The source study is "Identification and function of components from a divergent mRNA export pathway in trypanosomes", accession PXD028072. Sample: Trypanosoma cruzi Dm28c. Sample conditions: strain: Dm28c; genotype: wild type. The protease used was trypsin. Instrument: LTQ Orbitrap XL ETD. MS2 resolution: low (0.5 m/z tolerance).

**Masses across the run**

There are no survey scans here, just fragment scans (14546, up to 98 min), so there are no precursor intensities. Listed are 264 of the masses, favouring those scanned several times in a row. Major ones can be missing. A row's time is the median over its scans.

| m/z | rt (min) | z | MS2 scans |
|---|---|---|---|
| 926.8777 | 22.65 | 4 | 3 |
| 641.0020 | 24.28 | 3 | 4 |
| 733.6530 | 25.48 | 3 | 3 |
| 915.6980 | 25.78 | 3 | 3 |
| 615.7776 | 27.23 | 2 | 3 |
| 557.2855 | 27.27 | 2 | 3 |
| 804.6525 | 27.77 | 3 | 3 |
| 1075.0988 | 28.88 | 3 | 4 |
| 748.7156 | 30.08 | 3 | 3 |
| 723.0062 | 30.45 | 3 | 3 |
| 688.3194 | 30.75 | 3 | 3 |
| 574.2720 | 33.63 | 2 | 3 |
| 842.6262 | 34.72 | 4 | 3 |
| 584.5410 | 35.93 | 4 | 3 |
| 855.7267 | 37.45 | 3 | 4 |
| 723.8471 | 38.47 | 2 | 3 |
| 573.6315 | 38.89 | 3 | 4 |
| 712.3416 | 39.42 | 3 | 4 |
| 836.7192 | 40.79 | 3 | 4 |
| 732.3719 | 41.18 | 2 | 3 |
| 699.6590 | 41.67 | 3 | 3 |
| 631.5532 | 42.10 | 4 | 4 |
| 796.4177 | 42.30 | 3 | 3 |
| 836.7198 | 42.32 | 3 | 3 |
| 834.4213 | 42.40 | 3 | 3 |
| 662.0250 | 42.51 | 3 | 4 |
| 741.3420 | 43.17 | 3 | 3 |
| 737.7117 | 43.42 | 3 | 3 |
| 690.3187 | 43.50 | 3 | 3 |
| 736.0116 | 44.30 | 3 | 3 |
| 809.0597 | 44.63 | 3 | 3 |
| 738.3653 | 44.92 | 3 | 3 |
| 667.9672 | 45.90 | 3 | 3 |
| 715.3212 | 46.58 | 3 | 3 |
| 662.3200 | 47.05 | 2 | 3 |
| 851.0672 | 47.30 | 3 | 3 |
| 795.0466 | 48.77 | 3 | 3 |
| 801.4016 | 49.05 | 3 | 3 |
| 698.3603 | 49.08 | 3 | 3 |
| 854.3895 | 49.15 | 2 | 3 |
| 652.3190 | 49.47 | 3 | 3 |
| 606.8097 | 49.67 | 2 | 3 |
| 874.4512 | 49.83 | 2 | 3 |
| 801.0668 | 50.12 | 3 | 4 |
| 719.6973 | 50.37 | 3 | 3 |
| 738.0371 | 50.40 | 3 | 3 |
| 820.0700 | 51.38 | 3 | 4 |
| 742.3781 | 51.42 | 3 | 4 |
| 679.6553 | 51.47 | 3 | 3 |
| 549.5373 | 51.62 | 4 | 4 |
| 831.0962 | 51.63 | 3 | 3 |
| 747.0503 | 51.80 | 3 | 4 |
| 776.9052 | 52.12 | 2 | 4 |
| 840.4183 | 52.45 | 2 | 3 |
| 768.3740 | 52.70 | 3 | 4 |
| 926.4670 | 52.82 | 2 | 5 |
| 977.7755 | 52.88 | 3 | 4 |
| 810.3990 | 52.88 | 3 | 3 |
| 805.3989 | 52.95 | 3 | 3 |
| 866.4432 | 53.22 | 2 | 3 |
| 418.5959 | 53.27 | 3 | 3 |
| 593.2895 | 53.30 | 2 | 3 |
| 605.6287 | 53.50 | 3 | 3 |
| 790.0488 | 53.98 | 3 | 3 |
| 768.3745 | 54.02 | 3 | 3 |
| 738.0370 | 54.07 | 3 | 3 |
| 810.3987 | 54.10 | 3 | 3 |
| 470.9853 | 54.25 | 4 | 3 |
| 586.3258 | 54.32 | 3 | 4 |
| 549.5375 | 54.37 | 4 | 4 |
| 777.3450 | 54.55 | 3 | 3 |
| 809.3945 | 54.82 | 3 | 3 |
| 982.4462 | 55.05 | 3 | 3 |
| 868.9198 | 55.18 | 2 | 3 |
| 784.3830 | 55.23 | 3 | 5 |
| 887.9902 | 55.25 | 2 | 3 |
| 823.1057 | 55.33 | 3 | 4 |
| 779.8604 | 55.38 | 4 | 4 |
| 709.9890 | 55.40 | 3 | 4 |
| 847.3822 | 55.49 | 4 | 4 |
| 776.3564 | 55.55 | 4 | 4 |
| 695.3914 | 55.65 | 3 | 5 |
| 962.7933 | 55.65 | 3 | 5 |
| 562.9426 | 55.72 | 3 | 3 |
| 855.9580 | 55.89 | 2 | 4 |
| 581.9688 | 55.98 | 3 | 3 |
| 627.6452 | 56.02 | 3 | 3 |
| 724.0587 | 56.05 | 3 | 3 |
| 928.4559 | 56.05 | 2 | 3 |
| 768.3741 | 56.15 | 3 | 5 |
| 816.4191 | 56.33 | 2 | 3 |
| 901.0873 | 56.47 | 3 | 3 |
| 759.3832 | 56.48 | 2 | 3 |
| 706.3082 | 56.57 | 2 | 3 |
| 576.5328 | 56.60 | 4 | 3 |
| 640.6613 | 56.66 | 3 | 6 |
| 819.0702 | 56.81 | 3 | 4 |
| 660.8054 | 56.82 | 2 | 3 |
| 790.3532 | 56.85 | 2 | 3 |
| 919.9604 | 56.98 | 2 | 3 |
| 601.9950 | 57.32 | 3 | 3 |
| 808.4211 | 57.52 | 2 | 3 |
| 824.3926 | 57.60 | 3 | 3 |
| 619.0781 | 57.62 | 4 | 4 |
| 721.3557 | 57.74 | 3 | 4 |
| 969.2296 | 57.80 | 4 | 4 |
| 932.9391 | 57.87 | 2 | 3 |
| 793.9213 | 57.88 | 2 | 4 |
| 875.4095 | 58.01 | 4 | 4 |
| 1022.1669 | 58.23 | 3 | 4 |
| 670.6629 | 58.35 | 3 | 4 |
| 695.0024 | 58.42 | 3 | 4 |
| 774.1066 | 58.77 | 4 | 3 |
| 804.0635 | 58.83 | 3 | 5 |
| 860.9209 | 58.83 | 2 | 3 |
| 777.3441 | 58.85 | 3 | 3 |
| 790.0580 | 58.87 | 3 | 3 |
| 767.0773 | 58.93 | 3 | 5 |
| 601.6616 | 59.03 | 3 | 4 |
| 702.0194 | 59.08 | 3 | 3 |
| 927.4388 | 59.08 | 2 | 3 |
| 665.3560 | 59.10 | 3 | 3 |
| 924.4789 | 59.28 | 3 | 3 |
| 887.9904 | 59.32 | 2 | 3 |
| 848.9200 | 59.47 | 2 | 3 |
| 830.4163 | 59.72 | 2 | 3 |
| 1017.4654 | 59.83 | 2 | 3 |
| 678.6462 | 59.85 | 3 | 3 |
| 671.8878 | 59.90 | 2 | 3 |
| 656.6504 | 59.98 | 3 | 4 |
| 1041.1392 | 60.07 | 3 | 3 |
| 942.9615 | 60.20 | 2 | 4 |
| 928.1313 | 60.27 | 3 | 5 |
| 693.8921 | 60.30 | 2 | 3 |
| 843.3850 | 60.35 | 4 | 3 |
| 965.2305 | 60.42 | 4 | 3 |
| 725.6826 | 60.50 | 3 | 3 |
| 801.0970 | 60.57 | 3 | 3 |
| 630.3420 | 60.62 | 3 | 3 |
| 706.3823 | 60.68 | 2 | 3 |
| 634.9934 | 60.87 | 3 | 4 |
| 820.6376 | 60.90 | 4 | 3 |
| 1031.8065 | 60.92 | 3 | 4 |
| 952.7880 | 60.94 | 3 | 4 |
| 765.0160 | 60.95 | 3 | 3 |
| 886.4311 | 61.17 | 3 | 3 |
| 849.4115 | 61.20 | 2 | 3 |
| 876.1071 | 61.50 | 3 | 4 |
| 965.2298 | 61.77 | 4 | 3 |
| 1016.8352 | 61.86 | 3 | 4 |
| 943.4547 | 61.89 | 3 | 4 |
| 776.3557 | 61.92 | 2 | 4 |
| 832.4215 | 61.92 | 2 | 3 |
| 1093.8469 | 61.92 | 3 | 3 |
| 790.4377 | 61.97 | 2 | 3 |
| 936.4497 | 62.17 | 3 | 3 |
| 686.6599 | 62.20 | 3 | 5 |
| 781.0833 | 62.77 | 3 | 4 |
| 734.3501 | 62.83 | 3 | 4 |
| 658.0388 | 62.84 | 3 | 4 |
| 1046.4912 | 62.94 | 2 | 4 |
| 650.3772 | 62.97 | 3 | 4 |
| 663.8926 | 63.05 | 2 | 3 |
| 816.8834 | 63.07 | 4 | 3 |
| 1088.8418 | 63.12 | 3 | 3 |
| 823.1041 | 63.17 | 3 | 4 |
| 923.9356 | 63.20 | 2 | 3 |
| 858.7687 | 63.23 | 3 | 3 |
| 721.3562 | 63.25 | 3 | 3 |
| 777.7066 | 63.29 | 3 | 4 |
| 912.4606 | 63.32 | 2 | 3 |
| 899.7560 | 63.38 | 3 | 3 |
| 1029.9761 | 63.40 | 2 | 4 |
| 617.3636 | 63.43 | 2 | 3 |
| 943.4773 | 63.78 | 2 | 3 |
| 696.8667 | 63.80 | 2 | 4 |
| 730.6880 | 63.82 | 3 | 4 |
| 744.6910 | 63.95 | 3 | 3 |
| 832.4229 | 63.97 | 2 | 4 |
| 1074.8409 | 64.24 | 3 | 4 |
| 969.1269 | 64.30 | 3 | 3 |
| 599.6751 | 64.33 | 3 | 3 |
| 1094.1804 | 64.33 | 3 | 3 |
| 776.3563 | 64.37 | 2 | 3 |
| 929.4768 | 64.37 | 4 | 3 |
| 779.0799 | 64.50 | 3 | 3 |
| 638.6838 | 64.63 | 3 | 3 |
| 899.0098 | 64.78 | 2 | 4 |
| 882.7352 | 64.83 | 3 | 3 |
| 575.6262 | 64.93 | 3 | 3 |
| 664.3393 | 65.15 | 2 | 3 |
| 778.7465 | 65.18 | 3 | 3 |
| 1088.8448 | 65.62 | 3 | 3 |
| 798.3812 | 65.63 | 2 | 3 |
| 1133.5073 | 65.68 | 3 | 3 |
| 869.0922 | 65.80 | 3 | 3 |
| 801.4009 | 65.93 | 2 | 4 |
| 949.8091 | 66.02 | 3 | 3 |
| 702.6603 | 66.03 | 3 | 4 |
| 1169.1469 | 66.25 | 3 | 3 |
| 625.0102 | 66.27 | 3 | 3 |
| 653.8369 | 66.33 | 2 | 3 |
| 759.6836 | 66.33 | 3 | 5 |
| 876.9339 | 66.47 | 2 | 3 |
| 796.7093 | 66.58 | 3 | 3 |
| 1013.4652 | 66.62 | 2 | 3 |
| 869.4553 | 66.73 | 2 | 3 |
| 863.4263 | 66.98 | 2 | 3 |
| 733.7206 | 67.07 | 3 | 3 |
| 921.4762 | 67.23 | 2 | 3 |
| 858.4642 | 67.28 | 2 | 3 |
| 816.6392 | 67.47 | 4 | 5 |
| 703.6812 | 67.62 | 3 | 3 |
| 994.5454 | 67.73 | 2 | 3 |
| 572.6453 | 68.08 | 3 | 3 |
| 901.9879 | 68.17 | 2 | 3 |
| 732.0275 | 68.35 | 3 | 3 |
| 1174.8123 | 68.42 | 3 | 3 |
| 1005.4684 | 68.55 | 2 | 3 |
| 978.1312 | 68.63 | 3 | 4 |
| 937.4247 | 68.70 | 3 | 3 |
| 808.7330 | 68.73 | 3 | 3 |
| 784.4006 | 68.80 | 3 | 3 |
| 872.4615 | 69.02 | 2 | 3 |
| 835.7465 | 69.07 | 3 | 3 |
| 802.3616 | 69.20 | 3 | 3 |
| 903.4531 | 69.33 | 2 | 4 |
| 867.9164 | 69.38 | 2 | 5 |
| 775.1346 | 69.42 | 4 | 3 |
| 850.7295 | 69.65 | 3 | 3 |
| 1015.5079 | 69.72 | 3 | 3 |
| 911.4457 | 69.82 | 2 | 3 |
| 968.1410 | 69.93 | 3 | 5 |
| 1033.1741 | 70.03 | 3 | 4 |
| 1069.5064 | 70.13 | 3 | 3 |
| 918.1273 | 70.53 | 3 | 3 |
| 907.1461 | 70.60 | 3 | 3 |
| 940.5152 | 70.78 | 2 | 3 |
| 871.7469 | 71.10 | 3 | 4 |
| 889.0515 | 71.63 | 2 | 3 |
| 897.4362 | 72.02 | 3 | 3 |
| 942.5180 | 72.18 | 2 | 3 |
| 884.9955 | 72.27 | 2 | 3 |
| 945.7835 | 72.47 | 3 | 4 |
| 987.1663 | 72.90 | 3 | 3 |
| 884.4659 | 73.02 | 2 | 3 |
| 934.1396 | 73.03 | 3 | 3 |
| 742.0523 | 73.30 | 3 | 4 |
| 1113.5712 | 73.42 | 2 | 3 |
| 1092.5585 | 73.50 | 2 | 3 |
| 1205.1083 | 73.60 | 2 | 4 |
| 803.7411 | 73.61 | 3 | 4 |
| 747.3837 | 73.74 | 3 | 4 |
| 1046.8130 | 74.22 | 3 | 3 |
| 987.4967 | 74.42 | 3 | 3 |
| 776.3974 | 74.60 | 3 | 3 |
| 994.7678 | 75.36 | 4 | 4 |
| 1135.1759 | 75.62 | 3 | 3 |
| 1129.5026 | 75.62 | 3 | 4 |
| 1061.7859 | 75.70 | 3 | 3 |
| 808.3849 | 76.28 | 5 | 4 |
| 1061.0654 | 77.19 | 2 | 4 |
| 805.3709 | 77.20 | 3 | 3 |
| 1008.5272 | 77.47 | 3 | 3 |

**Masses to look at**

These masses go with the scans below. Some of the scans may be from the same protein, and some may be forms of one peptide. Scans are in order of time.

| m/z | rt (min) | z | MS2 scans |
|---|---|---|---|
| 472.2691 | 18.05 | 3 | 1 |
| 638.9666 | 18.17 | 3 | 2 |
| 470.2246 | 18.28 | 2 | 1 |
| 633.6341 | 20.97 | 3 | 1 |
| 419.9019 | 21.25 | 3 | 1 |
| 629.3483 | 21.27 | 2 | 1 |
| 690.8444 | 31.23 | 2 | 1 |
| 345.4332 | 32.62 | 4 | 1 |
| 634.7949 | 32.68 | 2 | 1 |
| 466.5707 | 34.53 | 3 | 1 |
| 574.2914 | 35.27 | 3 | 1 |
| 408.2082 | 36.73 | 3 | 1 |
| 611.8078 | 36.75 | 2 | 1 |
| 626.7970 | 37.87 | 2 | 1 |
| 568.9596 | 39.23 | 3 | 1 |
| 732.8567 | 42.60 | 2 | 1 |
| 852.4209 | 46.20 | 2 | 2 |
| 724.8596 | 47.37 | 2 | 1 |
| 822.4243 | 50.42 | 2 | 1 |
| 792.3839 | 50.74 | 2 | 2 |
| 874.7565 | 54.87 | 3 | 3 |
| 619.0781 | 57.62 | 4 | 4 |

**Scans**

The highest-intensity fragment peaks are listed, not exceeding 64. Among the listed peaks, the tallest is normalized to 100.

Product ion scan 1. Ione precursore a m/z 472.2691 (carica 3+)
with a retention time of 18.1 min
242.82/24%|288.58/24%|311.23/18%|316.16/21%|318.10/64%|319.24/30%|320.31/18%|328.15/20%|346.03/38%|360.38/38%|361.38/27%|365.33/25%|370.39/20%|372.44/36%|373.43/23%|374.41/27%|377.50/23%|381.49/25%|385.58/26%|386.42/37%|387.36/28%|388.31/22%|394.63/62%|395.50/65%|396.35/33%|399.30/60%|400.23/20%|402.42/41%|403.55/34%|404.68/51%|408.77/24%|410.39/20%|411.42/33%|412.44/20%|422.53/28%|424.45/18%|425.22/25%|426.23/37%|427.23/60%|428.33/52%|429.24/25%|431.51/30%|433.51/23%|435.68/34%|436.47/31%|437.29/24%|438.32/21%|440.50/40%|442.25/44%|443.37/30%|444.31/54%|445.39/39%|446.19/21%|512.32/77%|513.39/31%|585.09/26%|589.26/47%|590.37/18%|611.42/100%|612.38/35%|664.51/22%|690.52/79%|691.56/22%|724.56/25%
Assignments:
y3+ +KGR: 360.38
y5+ +ND: 589.26
y6+ +T: 690.52
y6++: 346.03
y7++ +I: 402.42
b3+ +RNQ: 399.30
b4+ +I: 512.32
b5+ +V: 611.42
b6+ +I: 724.56
b3+ 13C: 400.23
b4+ 13C: 513.39
y5+ 13C: 590.37
b5+ 13C: 612.38
y6+ 13C: 691.56
Best match: RNQIVITNDKGR with an M+1 precursor
Conf.: 55%
Other contenders: RNQIVLTNDKGR with an M+1 precursor (prob. 40%)
Protein: Putative heat shock protein 70 (Hsp70) (C4B63_133g58, A0A2V2UPX3)

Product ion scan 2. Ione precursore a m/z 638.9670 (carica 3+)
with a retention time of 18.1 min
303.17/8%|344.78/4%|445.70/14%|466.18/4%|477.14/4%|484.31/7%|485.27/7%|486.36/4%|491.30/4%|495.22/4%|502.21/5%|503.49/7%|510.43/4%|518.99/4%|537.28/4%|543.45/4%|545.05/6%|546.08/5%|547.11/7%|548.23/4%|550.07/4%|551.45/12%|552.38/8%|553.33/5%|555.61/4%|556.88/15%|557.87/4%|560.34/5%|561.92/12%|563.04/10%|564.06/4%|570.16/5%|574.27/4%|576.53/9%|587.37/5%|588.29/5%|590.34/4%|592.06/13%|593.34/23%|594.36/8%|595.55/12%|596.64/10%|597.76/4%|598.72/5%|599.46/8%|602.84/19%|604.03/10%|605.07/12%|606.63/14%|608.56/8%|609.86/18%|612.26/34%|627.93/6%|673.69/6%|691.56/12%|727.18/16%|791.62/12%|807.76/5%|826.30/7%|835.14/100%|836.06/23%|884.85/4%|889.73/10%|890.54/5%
Assignments:
y2+ +QR: 303.17
y4+ +KE: 560.34
y7++ +SQD: 445.70
y8++ +E: 510.43
y9++ +Y: 592.06
y11++ +AK: 691.56
y12++ +A: 727.18
y13++ +E: 791.62
y14++ +S: 835.14
b6+: 605.07
b10++: 556.88
b11-H2O++ or b11-NH3++: 612.26
Best match: M[Oxidation]VSEAAKYESQDKEQR
Conf.: 99%
Protein: Putative heat shock protein 70 (Hsp70) (C4B63_133g58, A0A2V2UPX3)

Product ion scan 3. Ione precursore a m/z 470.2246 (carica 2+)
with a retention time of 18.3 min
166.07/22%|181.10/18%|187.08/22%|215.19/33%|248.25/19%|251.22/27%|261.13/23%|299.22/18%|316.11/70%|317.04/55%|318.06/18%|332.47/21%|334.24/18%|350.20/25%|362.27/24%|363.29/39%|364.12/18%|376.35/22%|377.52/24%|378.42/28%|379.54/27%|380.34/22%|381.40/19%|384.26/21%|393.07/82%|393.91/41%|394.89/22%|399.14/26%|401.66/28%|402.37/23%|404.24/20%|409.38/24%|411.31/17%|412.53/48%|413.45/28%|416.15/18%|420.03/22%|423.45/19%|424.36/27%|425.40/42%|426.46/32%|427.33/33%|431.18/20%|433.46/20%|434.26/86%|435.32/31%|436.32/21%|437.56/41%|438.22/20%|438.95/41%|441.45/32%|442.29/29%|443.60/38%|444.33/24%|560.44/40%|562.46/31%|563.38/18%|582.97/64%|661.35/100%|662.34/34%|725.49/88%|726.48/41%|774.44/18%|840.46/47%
Assignments:
y2+ +TK: 248.25
y4+ +GE: 434.26
y5+ +Q: 562.46
y6+ +Y: 725.49
y6++: 363.29
y7+ +D: 840.46
b2+ +VD: 215.19
a3+: 350.20
y4+ 13C: 435.32
y6+ 13C: 726.48
Best match: VDYQGETK
Conf.: 99%
Protein: a variant or close relative of Putative heat shock protein 70 (Hsp70) (C4B63_133g58, A0A2V2UPX3)

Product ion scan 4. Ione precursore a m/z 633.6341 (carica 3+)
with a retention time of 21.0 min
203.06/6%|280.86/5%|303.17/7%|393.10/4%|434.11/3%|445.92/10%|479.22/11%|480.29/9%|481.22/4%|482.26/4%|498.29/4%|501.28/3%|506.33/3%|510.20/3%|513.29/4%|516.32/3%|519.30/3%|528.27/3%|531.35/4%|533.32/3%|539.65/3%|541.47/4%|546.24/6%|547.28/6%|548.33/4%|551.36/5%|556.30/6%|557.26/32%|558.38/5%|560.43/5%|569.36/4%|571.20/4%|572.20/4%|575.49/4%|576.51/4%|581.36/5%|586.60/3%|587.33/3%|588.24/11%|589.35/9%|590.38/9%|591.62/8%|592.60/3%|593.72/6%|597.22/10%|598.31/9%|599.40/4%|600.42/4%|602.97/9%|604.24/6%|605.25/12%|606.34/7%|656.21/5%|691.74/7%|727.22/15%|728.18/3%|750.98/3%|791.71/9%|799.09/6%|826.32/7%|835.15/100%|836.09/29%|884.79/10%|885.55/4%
Compared with scan 2, this peptide measures about 16.00 Da lighter. Shared peaks include that scan's y2+, y4+, y7++, y12++, y13++ and y14++.
Assignments:
y2+ +QR: 303.17
y4+ +KE: 560.43
y7++ +SQD: 445.92
y12++: 727.22
y13++ +E: 791.71
y14++ +S: 835.15
y14+++: 557.26
y15++ +V: 884.79
Best match: MVSEAAKYESQDKEQR
Conf.: 99%
Protein: Putative heat shock protein 70 (Hsp70) (C4B63_133g58, A0A2V2UPX3)

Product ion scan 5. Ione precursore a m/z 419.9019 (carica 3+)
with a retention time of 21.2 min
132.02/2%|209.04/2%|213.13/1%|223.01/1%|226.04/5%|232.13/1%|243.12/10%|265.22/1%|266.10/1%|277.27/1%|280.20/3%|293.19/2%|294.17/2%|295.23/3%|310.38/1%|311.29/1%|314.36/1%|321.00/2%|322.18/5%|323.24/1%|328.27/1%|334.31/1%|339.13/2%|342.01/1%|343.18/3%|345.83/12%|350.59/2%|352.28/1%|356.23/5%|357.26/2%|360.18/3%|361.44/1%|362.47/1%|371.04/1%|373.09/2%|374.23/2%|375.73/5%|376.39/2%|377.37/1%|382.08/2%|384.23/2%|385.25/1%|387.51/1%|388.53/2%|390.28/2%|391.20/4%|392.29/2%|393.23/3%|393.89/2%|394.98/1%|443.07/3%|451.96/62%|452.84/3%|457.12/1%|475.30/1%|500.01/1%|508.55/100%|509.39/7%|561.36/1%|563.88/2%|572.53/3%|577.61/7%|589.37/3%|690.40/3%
Assignments:
y3+ +KGR: 360.18
y5+ +ND: 589.37
y5++: 295.23
y6+ +T: 690.40
y6++: 345.83
y8++ +VL: 451.96
y9++ +I: 508.55
y10++ +Q: 572.53
b2+ +NQ: 243.12
b3+ +I: 356.23
Best match: NQIVLTNDKGR
Conf.: 50%
Other contenders: NQIVITNDKGR (prob. 50%)
Protein: Putative heat shock protein 70 (Hsp70) (C4B63_133g58, A0A2V2UPX3)

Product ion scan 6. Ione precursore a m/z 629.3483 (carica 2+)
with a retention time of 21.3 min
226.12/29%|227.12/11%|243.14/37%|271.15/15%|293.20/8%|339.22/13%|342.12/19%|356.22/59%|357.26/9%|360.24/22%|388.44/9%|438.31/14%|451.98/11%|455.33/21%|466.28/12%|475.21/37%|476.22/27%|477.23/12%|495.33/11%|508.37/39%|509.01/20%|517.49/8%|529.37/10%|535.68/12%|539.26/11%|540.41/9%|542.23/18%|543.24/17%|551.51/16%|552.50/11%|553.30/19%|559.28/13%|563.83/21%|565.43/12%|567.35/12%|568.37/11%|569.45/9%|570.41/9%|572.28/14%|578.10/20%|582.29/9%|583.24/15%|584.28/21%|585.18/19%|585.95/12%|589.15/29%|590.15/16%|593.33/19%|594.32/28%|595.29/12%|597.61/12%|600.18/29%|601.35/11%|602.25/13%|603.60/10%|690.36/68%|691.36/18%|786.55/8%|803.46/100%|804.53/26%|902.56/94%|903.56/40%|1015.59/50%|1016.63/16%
Assignments:
y3+ +KGR: 360.24
y4+ +D: 475.21
y6+ +TN: 690.36
y7+ +L: 803.46
y8+ +V: 902.56
y8++: 451.98
y9+ +I: 1015.59
y9++: 508.37
b2+ +NQ: 243.14
b3+ +I: 356.22
b4+ +V: 455.33
b2-NH3+: 226.12
b3-NH3+: 339.22
b4-NH3+: 438.31
y5-NH3+ or y10++: 572.28
b3+ 13C: 357.26
y6+ 13C: 691.36
y7+ 13C: 804.53
y8+ 13C: 903.56
y9+ 13C: 1016.63
Best match: NQIVLTNDKGR
Conf.: 50%
Other contenders: NQIVITNDKGR (prob. 50%)
Protein: Putative heat shock protein 70 (Hsp70) (C4B63_133g58, A0A2V2UPX3)

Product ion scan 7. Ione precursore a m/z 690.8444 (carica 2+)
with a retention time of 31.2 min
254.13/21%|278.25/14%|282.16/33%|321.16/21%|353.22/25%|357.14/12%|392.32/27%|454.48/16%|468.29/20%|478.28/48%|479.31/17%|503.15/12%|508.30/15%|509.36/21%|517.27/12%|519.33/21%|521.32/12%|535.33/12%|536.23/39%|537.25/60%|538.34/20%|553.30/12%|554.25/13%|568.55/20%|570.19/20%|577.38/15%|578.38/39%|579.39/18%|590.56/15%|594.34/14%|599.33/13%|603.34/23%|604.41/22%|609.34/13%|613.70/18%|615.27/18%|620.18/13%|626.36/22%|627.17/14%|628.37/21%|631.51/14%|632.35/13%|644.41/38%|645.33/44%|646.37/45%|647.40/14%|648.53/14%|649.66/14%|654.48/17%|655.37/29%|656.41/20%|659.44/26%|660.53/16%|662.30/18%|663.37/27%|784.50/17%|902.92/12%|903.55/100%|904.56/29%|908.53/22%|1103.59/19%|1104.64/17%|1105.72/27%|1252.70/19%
Assignments:
y2+ +MK: 278.25
y8+: 903.55
y10+ +SD: 1105.72
y10++: 553.30
y11+ +F: 1252.70
b4+: 478.28
b10+: 1103.59
b4+ 13C: 479.31
y8+ 13C: 904.56
b10+ 13C: 1104.64
Best match: KFSDPVVQSDMK
Conf.: 90%
Protein: Putative heat shock protein 70 (Hsp70) (C4B63_133g58, A0A2V2UPX3)

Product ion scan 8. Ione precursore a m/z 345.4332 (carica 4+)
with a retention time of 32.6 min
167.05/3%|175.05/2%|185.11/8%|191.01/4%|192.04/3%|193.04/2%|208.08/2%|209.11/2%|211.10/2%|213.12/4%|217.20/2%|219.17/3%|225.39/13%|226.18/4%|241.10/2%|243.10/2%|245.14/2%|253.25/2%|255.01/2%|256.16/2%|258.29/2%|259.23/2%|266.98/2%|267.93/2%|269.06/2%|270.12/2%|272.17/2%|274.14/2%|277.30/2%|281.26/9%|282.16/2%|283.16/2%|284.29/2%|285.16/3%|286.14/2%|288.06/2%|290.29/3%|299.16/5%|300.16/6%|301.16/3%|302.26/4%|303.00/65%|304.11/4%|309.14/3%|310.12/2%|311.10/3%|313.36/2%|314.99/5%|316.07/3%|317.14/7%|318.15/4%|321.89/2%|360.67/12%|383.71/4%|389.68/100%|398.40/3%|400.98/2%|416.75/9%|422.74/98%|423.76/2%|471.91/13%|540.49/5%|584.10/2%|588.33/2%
Assignments:
y1+ +R: 175.05
y2+ +K: 303.00
y7++: 471.91
y8+++ +H: 360.67
y9+++ +S: 389.68
y10+++ +V: 422.74
b2+ +LV: 213.12
b3+ +S: 300.16
y10-H2O+++: 416.75
a2+: 185.11
Best match: LVSHFTDEFKR
Conf.: 99%
Protein: Putative heat shock protein 70 (Hsp70) (C4B63_133g58, A0A2V2UPX3)

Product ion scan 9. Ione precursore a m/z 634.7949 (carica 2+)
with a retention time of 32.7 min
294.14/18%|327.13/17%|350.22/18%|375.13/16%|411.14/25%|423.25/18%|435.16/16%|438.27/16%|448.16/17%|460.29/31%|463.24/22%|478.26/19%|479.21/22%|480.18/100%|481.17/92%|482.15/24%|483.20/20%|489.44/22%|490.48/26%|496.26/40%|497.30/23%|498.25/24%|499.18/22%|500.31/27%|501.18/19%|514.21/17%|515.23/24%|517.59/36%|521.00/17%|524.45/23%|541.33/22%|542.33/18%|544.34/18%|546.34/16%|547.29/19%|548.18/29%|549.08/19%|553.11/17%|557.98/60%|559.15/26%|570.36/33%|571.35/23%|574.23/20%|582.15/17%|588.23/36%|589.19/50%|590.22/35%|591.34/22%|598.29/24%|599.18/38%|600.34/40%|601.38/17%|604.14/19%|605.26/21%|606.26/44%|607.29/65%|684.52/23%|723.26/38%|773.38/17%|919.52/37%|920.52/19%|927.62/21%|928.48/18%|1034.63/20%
Assignments:
y2+ +M[Oxidation]K: 294.14
y4+ +SD: 496.26
y6+ +VQ: 723.26
y8+ +PV: 919.52
y8++: 460.29
y9+ +D: 1034.63
b3+ +FSD: 350.22
b5+ +PV: 546.34
b7+ +VQ: 773.38
y4-H2O+: 478.26
y4-NH3+: 479.21
y8+ 13C: 920.52
Best match: FSDPVVQSDM[Oxidation]K
Conf.: 98%
Protein: Putative heat shock protein 70 (Hsp70) (C4B63_133g58, A0A2V2UPX3)

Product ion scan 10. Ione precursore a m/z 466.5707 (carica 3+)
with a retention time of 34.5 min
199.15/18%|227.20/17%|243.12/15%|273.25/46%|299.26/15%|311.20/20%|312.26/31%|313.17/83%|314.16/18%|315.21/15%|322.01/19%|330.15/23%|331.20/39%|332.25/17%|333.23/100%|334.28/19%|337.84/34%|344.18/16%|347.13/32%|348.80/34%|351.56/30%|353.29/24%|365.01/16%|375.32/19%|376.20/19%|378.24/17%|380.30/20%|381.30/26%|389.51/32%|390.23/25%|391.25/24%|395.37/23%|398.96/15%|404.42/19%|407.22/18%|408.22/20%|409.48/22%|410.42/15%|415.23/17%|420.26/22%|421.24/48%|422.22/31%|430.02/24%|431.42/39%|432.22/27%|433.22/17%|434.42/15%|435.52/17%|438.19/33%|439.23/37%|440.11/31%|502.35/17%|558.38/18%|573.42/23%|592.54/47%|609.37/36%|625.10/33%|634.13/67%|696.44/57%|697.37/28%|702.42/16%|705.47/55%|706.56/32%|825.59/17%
Assignments:
y3+ +GEK: 333.23
y5+ +YL: 609.37
y6+ +S: 696.44
y6++: 348.80
y7+ +E: 825.59
y11++: 634.13
b4+: 502.35
b5+ +A: 573.42
b6+ +E: 702.42
b6++: 351.56
b7++ +S: 395.37
y6+ 13C: 697.37
Best match: MKEIAESYLGEK
Conf.: 99%
Protein: a variant or close relative of Putative heat shock protein 70 (Hsp70) (C4B63_133g58, A0A2V2UPX3)

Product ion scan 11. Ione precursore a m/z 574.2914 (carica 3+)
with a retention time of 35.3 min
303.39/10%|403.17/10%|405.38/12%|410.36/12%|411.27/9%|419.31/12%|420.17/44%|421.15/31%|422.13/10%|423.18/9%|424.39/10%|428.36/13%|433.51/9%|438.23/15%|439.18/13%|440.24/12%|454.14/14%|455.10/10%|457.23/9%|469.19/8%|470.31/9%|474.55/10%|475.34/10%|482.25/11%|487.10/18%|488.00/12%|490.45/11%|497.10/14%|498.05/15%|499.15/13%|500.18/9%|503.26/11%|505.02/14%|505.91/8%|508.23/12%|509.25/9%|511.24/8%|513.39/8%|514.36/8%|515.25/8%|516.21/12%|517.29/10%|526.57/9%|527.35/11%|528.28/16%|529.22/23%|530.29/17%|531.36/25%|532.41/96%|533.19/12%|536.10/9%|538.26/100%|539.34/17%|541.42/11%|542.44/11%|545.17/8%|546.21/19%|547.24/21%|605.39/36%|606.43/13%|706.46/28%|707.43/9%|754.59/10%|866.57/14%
Assignments:
y5+: 605.39
y6+ +T: 706.46
y7+ +C[Carbamidomethyl]: 866.57
b7++: 428.36
y4+ or b8++: 508.23
y5+ 13C: 606.43
y6+ 13C: 707.43
Best match: QKELENLC[Carbamidomethyl]TPIM[Oxidation]TK
Conf.: 98%
Protein: Putative heat shock protein 70 (Hsp70) (C4B63_133g58, A0A2V2UPX3)

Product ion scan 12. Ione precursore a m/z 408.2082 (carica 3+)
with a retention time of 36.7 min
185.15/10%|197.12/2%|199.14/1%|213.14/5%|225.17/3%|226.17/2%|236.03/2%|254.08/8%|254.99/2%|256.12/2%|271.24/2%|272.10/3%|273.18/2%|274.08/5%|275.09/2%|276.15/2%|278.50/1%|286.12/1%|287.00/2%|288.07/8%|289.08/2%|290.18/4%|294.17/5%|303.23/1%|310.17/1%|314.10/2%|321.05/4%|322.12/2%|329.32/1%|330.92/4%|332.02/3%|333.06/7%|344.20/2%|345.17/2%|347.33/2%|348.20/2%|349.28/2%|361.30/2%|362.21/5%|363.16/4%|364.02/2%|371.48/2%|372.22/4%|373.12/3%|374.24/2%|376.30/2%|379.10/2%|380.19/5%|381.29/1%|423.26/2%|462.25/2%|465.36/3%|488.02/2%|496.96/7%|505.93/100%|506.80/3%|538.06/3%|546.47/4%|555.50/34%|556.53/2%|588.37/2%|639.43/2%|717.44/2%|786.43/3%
Assignments:
y2+ +FK: 294.17
y5+ +TDE: 639.43
y6+ +F: 786.43
y8++ +SH: 505.93
y9++ +V: 555.50
b2+ +LV: 213.14
b8++: 465.36
a2+: 185.15
a3+: 272.10
Best match: LVSHFTDEFK
Conf.: 99%
Protein: Putative heat shock protein 70 (Hsp70) (C4B63_133g58, A0A2V2UPX3)

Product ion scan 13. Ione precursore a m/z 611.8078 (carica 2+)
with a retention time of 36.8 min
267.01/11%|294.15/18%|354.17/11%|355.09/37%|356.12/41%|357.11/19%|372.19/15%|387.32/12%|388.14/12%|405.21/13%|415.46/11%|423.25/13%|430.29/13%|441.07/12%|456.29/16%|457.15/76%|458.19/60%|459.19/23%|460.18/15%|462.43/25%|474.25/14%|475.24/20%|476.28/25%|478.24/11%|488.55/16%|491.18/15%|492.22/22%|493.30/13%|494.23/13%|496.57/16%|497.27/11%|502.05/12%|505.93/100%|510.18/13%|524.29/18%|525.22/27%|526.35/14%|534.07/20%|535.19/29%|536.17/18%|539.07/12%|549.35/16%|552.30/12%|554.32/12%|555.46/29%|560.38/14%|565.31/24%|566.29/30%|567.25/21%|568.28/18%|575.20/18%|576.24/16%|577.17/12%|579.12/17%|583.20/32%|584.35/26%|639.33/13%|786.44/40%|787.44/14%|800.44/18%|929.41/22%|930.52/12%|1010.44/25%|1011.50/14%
Same neutral mass as scan 12, in a different charge state and at about the same time. Recurring here: scan 12's y2+, y5+, y6+, y8++ and y9++.
Assignments:
y2+ +FK: 294.15
y3+ +E: 423.25
y5+ +TD: 639.33
y6+ +F: 786.44
y7++ +H: 462.43
y8+ +S: 1010.44
y8++: 505.93
y9++ +V: 555.46
b7+: 800.44
b8+ +E: 929.41
y3-H2O+: 405.21
b5-H2O+: 566.29
y6+ 13C: 787.44
b8+ 13C: 930.52
y8+ 13C: 1011.50
Best match: LVSHFTDEFK
Conf.: 99%
Protein: Putative heat shock protein 70 (Hsp70) (C4B63_133g58, A0A2V2UPX3)

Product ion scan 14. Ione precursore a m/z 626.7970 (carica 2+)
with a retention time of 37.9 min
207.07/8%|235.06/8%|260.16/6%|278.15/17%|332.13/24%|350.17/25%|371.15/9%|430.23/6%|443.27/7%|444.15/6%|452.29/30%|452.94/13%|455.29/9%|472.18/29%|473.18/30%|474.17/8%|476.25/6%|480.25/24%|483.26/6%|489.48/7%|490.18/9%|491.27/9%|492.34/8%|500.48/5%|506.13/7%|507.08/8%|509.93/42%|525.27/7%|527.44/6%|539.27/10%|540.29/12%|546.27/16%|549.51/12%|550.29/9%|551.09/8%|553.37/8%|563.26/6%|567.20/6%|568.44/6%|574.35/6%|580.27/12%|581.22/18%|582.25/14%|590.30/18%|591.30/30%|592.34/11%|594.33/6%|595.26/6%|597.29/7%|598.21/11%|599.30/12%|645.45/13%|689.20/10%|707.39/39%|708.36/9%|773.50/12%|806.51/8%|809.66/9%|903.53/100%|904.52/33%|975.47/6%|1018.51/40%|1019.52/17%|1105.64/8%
Compared with scan 9, this peptide measures about 16.00 Da lighter. Shared peaks include that scan's b3+, b5+ and b7+. Moved by the same mass, divided by the ion's charge: scan 9's y2+ to 278.15, y4+ to 480.25, y6+ to 707.39, y8+ to 903.53, y8++ to 452.29.
Assignments:
y2+ +MK: 278.15
y4+ +SD: 480.25
y6+ +VQ: 707.39
y7+ +V: 806.51
y8+ +P: 903.53
y8++: 452.29
y9+ +D: 1018.51
y9++: 509.93
y10+ +S: 1105.64
y10++: 553.37
b2+ +FS: 235.06
b3+ +D: 350.17
b5+ +PV: 546.27
b6+ +V: 645.45
b7+ +Q: 773.50
b9+ +SD: 975.47
y2-H2O+: 260.16
y5-H2O+: 590.30
y5-NH3+: 591.30
y8-H2O++: 443.27
b3-H2O+: 332.13
b4-NH3+: 430.23
a2+: 207.07
y5-NH3+ 13C: 592.34
y6+ 13C: 708.36
y8+ 13C: 904.52
y9+ 13C: 1019.52
Best match: FSDPVVQSDMK
Conf.: 99%
Protein: Putative heat shock protein 70 (Hsp70) (C4B63_133g58, A0A2V2UPX3)

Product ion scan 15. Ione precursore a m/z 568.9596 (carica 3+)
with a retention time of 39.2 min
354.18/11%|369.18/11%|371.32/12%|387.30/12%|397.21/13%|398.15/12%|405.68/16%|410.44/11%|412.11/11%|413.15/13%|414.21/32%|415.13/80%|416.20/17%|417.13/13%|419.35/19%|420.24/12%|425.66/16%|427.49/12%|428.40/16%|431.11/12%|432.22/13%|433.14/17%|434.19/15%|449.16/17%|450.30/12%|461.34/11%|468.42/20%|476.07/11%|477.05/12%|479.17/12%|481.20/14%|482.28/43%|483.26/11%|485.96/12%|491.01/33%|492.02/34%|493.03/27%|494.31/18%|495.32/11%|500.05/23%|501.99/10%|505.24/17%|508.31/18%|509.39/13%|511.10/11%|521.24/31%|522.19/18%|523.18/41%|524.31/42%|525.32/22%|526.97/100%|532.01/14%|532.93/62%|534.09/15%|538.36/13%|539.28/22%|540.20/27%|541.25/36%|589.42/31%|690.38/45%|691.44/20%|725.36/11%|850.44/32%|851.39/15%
Relative to scan 11, this peptide measures about 16.00 Da lighter. The peaks in common include that scan's b7++. Shifted by that mass: scan 11's y5+ to 589.42, y6+ to 690.38, y7+ to 850.44.
Assignments:
y4+: 492.02
y5+ +P: 589.42
y6+ +T: 690.38
y7+ +C[Carbamidomethyl]: 850.44
y7++: 425.66
y8++ +L: 482.28
y9++ +N: 539.28
b7++: 428.40
b8++ +C[Carbamidomethyl]: 508.31
y6+ 13C: 691.44
y7+ 13C: 851.39
Best match: QKELENLC[Carbamidomethyl]TPIMTK
Conf.: 90%
Protein: Putative heat shock protein 70 (Hsp70) (C4B63_133g58, A0A2V2UPX3)

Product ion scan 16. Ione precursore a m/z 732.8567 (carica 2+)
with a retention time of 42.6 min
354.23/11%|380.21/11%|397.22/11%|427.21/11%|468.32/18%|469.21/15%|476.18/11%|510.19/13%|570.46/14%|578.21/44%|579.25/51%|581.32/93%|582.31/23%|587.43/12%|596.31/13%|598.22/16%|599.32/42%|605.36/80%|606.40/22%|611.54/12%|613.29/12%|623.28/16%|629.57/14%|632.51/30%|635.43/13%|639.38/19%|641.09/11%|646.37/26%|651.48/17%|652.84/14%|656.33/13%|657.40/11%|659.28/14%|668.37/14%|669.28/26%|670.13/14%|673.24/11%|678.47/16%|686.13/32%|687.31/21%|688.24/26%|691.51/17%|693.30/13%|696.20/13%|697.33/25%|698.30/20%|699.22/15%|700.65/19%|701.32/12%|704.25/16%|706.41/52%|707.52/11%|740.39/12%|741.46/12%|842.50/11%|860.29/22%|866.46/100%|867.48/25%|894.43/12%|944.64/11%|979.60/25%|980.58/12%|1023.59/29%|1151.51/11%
Relative to scan 11, this peptide measures about 256.15 Da lighter. Recurring here: scan 11's y5+, y6+ and y7+.
Assignments:
y5+: 605.36
y6+ +T: 706.41
y7+ +C[Carbamidomethyl]: 866.46
y8+ +L: 979.60
y11++ +LEN: 668.37
b5+: 599.32
b3-H2O+: 354.23
b4-H2O+: 468.32
b5-H2O+: 581.32
y5+ 13C: 606.40
y6+ 13C: 707.52
y7+ 13C: 867.48
y8+ 13C: 980.58
Best match: ELENLC[Carbamidomethyl]TPIM[Oxidation]TK
Conf.: 99%
Protein: Putative heat shock protein 70 (Hsp70) (C4B63_133g58, A0A2V2UPX3)

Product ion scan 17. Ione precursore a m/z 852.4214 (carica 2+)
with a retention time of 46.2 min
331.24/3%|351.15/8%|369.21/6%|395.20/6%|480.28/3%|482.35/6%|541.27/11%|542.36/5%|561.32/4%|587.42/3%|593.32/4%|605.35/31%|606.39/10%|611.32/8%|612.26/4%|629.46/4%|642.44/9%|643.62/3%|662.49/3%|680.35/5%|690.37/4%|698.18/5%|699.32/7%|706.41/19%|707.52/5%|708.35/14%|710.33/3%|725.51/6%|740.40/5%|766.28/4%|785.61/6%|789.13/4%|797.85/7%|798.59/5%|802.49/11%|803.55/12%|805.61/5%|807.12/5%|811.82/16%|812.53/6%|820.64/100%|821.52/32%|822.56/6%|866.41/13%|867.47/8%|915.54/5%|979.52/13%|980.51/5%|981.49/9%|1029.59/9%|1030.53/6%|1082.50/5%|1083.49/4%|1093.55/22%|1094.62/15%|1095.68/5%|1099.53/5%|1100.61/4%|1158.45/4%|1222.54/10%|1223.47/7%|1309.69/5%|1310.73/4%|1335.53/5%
Against scan 11, this peptide measures about 17.02 Da lighter. The peaks in common include scan 11's y5+, y6+ and y7+.
Assignments:
y3+ +M[Oxidation]TK: 395.20
y5+ +PI: 605.35
y6+ +T: 706.41
y7+ +C[Carbamidomethyl]: 866.41
y8+ +L: 979.52
y9+ +N: 1093.55
y10+ +E: 1222.54
b3+ +[Gln->pyro-Glu]-QKE: 369.21
b4+ +L: 482.35
b5+ +E: 611.32
b9+: 1099.53
b11+ +PI: 1309.69
y5-H2O+: 587.42
b3-H2O+: 351.15
b5-H2O+: 593.32
b6-NH3+: 708.35
b8-NH3+: 981.49
b9-NH3+: 1082.50
y5+ 13C: 606.39
b5+ 13C: 612.26
y6+ 13C: 707.52
y7+ 13C: 867.47
b9-NH3+ 13C: 1083.49
y9+ 13C: 1094.62
b9+ 13C: 1100.61
y10+ 13C: 1223.47
b11+ 13C: 1310.73
Best match: [Gln->pyro-Glu]-QKELENLC[Carbamidomethyl]TPIM[Oxidation]TK
Conf.: 99%
Protein: Putative heat shock protein 70 (Hsp70) (C4B63_133g58, A0A2V2UPX3)

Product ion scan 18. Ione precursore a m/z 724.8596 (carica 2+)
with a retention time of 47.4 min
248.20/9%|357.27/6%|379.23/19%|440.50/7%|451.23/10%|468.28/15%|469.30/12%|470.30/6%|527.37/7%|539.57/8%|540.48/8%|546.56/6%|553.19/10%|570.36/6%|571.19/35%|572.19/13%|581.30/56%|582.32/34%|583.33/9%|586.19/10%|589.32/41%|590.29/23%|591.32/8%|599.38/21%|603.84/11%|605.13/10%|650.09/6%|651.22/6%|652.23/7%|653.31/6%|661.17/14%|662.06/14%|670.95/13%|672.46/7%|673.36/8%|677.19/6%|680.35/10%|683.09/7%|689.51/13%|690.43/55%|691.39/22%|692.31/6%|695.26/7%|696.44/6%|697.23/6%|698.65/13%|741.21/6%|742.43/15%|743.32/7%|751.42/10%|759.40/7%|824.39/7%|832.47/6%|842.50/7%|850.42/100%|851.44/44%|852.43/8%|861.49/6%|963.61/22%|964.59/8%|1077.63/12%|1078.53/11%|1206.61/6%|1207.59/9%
Relative to scan 16, this peptide measures about 15.99 Da lighter. The peaks in common include that scan's b5+. Moved by the same mass: that scan's y5+ to 589.32, y6+ to 690.43, y7+ to 850.42, y8+ to 963.61.
Assignments:
y2+ +TK: 248.20
y3+ +M: 379.23
y5+ +PI: 589.32
y6+ +T: 690.43
y7+ +C[Carbamidomethyl]: 850.42
y8+ +L: 963.61
y9+ +N: 1077.63
y9++: 539.57
y10+ +E: 1206.61
y10++: 603.84
b5+: 599.38
b6+ +C[Carbamidomethyl]: 759.40
y6-H2O+: 672.46
y6-NH3+: 673.36
b4-H2O+: 468.28
b5-H2O+: 581.30
b6-NH3+: 742.43
b7-H2O+: 842.50
y6+ 13C: 691.39
b6-NH3+ 13C: 743.32
y7+ 13C: 851.44
y8+ 13C: 964.59
Best match: ELENLC[Carbamidomethyl]TPIMTK
Conf.: 99%
Protein: Putative heat shock protein 70 (Hsp70) (C4B63_133g58, A0A2V2UPX3)

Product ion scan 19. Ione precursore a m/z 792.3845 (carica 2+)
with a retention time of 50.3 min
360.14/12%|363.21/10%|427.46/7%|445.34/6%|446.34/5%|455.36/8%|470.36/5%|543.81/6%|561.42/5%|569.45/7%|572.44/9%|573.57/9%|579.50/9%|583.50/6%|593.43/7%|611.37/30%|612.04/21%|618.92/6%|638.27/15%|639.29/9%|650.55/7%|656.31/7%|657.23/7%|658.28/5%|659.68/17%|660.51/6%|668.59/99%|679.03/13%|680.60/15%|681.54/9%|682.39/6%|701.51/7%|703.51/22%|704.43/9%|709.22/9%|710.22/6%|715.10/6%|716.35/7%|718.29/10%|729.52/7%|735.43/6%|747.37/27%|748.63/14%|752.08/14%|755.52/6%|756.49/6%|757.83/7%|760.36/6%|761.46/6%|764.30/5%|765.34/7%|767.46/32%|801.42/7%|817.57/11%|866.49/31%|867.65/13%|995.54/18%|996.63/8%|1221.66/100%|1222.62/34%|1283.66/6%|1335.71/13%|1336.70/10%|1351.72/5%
Assignments:
y4+: 446.34
y5+ +M[Oxidation]: 593.43
y6+ +S: 680.60
y7+ +S: 767.46
y8+ +V: 866.49
y9+ +E: 995.54
y11+ +PE: 1221.66
y11++: 611.37
y12+ +N: 1335.71
y12++: 668.59
b3+ +TFN: 363.21
b6+ +PEE: 718.29
b7+ +V: 817.57
b5-NH3+: 572.44
a5+: 561.42
y8+ 13C: 867.65
y9+ 13C: 996.63
y11+ 13C: 1222.62
y12+ 13C: 1336.70
Best match: TFNPEEVSSM[Oxidation]VLSK
Conf.: 99%
Protein: Putative heat shock protein 70 (Hsp70) (C4B63_133g58, A0A2V2UPX3)

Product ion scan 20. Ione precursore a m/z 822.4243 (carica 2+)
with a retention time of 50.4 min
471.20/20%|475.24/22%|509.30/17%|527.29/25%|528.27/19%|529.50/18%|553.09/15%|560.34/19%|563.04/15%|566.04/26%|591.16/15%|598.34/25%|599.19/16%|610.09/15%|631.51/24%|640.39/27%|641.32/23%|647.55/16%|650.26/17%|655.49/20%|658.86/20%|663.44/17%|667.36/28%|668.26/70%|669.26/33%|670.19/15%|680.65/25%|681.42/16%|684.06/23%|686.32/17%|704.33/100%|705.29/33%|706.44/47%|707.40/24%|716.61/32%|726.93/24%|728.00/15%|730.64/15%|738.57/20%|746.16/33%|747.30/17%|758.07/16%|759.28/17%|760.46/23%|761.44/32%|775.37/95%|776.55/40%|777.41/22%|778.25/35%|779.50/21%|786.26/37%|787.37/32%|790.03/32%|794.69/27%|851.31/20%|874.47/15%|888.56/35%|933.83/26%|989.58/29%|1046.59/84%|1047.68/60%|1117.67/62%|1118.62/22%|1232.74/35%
Assignments:
y6+: 704.33
y7+ +A: 775.37
y8+ +I: 888.56
y9+ +T: 989.58
y10+ +G: 1046.59
y11+ +A: 1117.67
y12+ +D: 1232.74
b5+: 527.29
b6+ +A: 598.34
b5-H2O+: 509.30
y6+ 13C: 705.29
y7+ 13C: 776.55
y10+ 13C: 1047.68
y11+ 13C: 1118.62
Best match: [Gln->pyro-Glu]-QATKDAGTIAGMEVLR
Conf.: 99%
Protein: Putative heat shock protein 70 (Hsp70) (C4B63_133g58, A0A2V2UPX3)

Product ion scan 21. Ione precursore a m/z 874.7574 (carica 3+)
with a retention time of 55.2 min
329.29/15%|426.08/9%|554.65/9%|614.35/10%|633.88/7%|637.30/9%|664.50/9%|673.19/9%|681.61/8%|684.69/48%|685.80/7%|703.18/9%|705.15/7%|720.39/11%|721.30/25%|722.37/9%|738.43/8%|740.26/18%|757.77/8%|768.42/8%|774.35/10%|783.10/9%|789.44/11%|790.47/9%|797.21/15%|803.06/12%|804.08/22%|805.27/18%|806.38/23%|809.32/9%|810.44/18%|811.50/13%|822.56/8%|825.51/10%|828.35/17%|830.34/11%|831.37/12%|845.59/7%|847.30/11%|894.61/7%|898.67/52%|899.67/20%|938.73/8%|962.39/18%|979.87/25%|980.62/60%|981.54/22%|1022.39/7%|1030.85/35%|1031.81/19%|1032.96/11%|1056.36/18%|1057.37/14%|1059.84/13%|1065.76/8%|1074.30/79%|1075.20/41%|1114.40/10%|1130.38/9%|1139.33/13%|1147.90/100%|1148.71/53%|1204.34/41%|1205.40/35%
Assignments:
y5+: 637.30
y9+: 1114.40
y12++ +PGV: 684.69
y16++: 898.67
y17++ +Y: 979.87
y18++ +T: 1030.85
y19++ +S: 1074.30
y20++ +F: 1147.90
y21++ +I: 1204.34
b3+ +SQI: 329.29
b6+ +FST: 664.50
b13++: 705.15
y7-NH3+: 847.30
b7-H2O+: 809.32
b7-NH3+: 810.44
Best match: SQIFSTYADNQPGVHIQVFEGER
Conf.: 90%
Protein: Putative heat shock protein 70 (Hsp70) (C4B63_133g58, A0A2V2UPX3)

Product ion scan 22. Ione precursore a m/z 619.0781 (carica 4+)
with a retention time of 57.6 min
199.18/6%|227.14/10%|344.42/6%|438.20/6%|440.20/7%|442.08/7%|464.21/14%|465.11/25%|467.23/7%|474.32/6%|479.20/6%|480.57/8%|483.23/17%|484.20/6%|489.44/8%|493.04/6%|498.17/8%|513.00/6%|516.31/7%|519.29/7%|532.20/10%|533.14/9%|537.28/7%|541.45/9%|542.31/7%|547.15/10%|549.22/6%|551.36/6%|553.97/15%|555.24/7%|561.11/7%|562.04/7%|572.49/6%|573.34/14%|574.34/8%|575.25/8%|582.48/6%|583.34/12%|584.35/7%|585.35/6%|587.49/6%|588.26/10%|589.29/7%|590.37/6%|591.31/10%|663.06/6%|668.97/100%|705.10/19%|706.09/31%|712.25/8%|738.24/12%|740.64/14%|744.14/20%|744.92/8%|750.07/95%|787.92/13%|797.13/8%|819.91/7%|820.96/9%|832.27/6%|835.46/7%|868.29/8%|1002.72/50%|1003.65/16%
Assignments:
y4+: 489.44
y12++: 705.10
y13++ +A: 740.64
y14++ +I: 797.13
y16++ +AA: 868.29
y19++ +PTA: 1002.72
y19+++: 668.97
y21+++ +NE: 750.07
b2+ +II: 227.14
a2+: 199.18
y20-H2O+++ or y20-NH3+++: 706.09
Best match: IINEPTAAAIAYGLDKVEDGKER
Conf.: 90%
Protein: Putative heat shock protein 70 (Hsp70) (C4B63_133g58, A0A2V2UPX3)

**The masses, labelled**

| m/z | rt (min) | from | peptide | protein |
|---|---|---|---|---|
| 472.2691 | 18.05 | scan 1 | RNQIVITNDKGR with an M+1 precursor (I or L uncertain) | Putative heat shock protein 70 (Hsp70) (A0A2V2UPX3) |
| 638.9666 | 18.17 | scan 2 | M[Oxidation]VSEAAKYESQDKEQR | Putative heat shock protein 70 (Hsp70) (A0A2V2UPX3) |
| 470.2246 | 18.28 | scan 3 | VDYQGETK | a variant or close relative of Putative heat shock protein 70 (Hsp70) (A0A2V2UPX3) |
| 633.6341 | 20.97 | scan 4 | MVSEAAKYESQDKEQR | Putative heat shock protein 70 (Hsp70) (A0A2V2UPX3) |
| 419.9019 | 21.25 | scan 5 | NQIVLTNDKGR (I or L uncertain) | Putative heat shock protein 70 (Hsp70) (A0A2V2UPX3) |
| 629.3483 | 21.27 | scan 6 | NQIVLTNDKGR (I or L uncertain) | Putative heat shock protein 70 (Hsp70) (A0A2V2UPX3) |
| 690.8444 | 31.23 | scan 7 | KFSDPVVQSDMK | Putative heat shock protein 70 (Hsp70) (A0A2V2UPX3) |
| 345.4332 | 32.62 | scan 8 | LVSHFTDEFKR | Putative heat shock protein 70 (Hsp70) (A0A2V2UPX3) |
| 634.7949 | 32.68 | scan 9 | FSDPVVQSDM[Oxidation]K | Putative heat shock protein 70 (Hsp70) (A0A2V2UPX3) |
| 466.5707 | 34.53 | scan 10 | MKEIAESYLGEK | a variant or close relative of Putative heat shock protein 70 (Hsp70) (A0A2V2UPX3) |
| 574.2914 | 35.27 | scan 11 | QKELENLC[Carbamidomethyl]TPIM[Oxidation]TK | Putative heat shock protein 70 (Hsp70) (A0A2V2UPX3) |
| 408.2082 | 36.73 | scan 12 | LVSHFTDEFK | Putative heat shock protein 70 (Hsp70) (A0A2V2UPX3) |
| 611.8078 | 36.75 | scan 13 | LVSHFTDEFK | Putative heat shock protein 70 (Hsp70) (A0A2V2UPX3) |
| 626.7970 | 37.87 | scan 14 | FSDPVVQSDMK | Putative heat shock protein 70 (Hsp70) (A0A2V2UPX3) |
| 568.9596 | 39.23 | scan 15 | QKELENLC[Carbamidomethyl]TPIMTK | Putative heat shock protein 70 (Hsp70) (A0A2V2UPX3) |
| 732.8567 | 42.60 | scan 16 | ELENLC[Carbamidomethyl]TPIM[Oxidation]TK | Putative heat shock protein 70 (Hsp70) (A0A2V2UPX3) |
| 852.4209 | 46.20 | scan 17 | [Gln->pyro-Glu]-QKELENLC[Carbamidomethyl]TPIM[Oxidation]TK | Putative heat shock protein 70 (Hsp70) (A0A2V2UPX3) |
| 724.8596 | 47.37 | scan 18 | ELENLC[Carbamidomethyl]TPIMTK | Putative heat shock protein 70 (Hsp70) (A0A2V2UPX3) |
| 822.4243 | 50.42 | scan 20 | [Gln->pyro-Glu]-QATKDAGTIAGMEVLR | Putative heat shock protein 70 (Hsp70) (A0A2V2UPX3) |
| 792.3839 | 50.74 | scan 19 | TFNPEEVSSM[Oxidation]VLSK | Putative heat shock protein 70 (Hsp70) (A0A2V2UPX3) |
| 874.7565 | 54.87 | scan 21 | SQIFSTYADNQPGVHIQVFEGER | Putative heat shock protein 70 (Hsp70) (A0A2V2UPX3) |
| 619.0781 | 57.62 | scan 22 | IINEPTAAAIAYGLDKVEDGKER | Putative heat shock protein 70 (Hsp70) (A0A2V2UPX3) |

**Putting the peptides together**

- Scans 1, 2, 3, 4, 5, 6, 7, 8, 9, 10, 11, 12, 13, 14, 15, 16, 17, 18, 19, 20, 21 and 22: 15 peptides of Putative heat shock protein 70 (Hsp70) (C4B63_133g58, A0A2V2UPX3) or of its close relatives.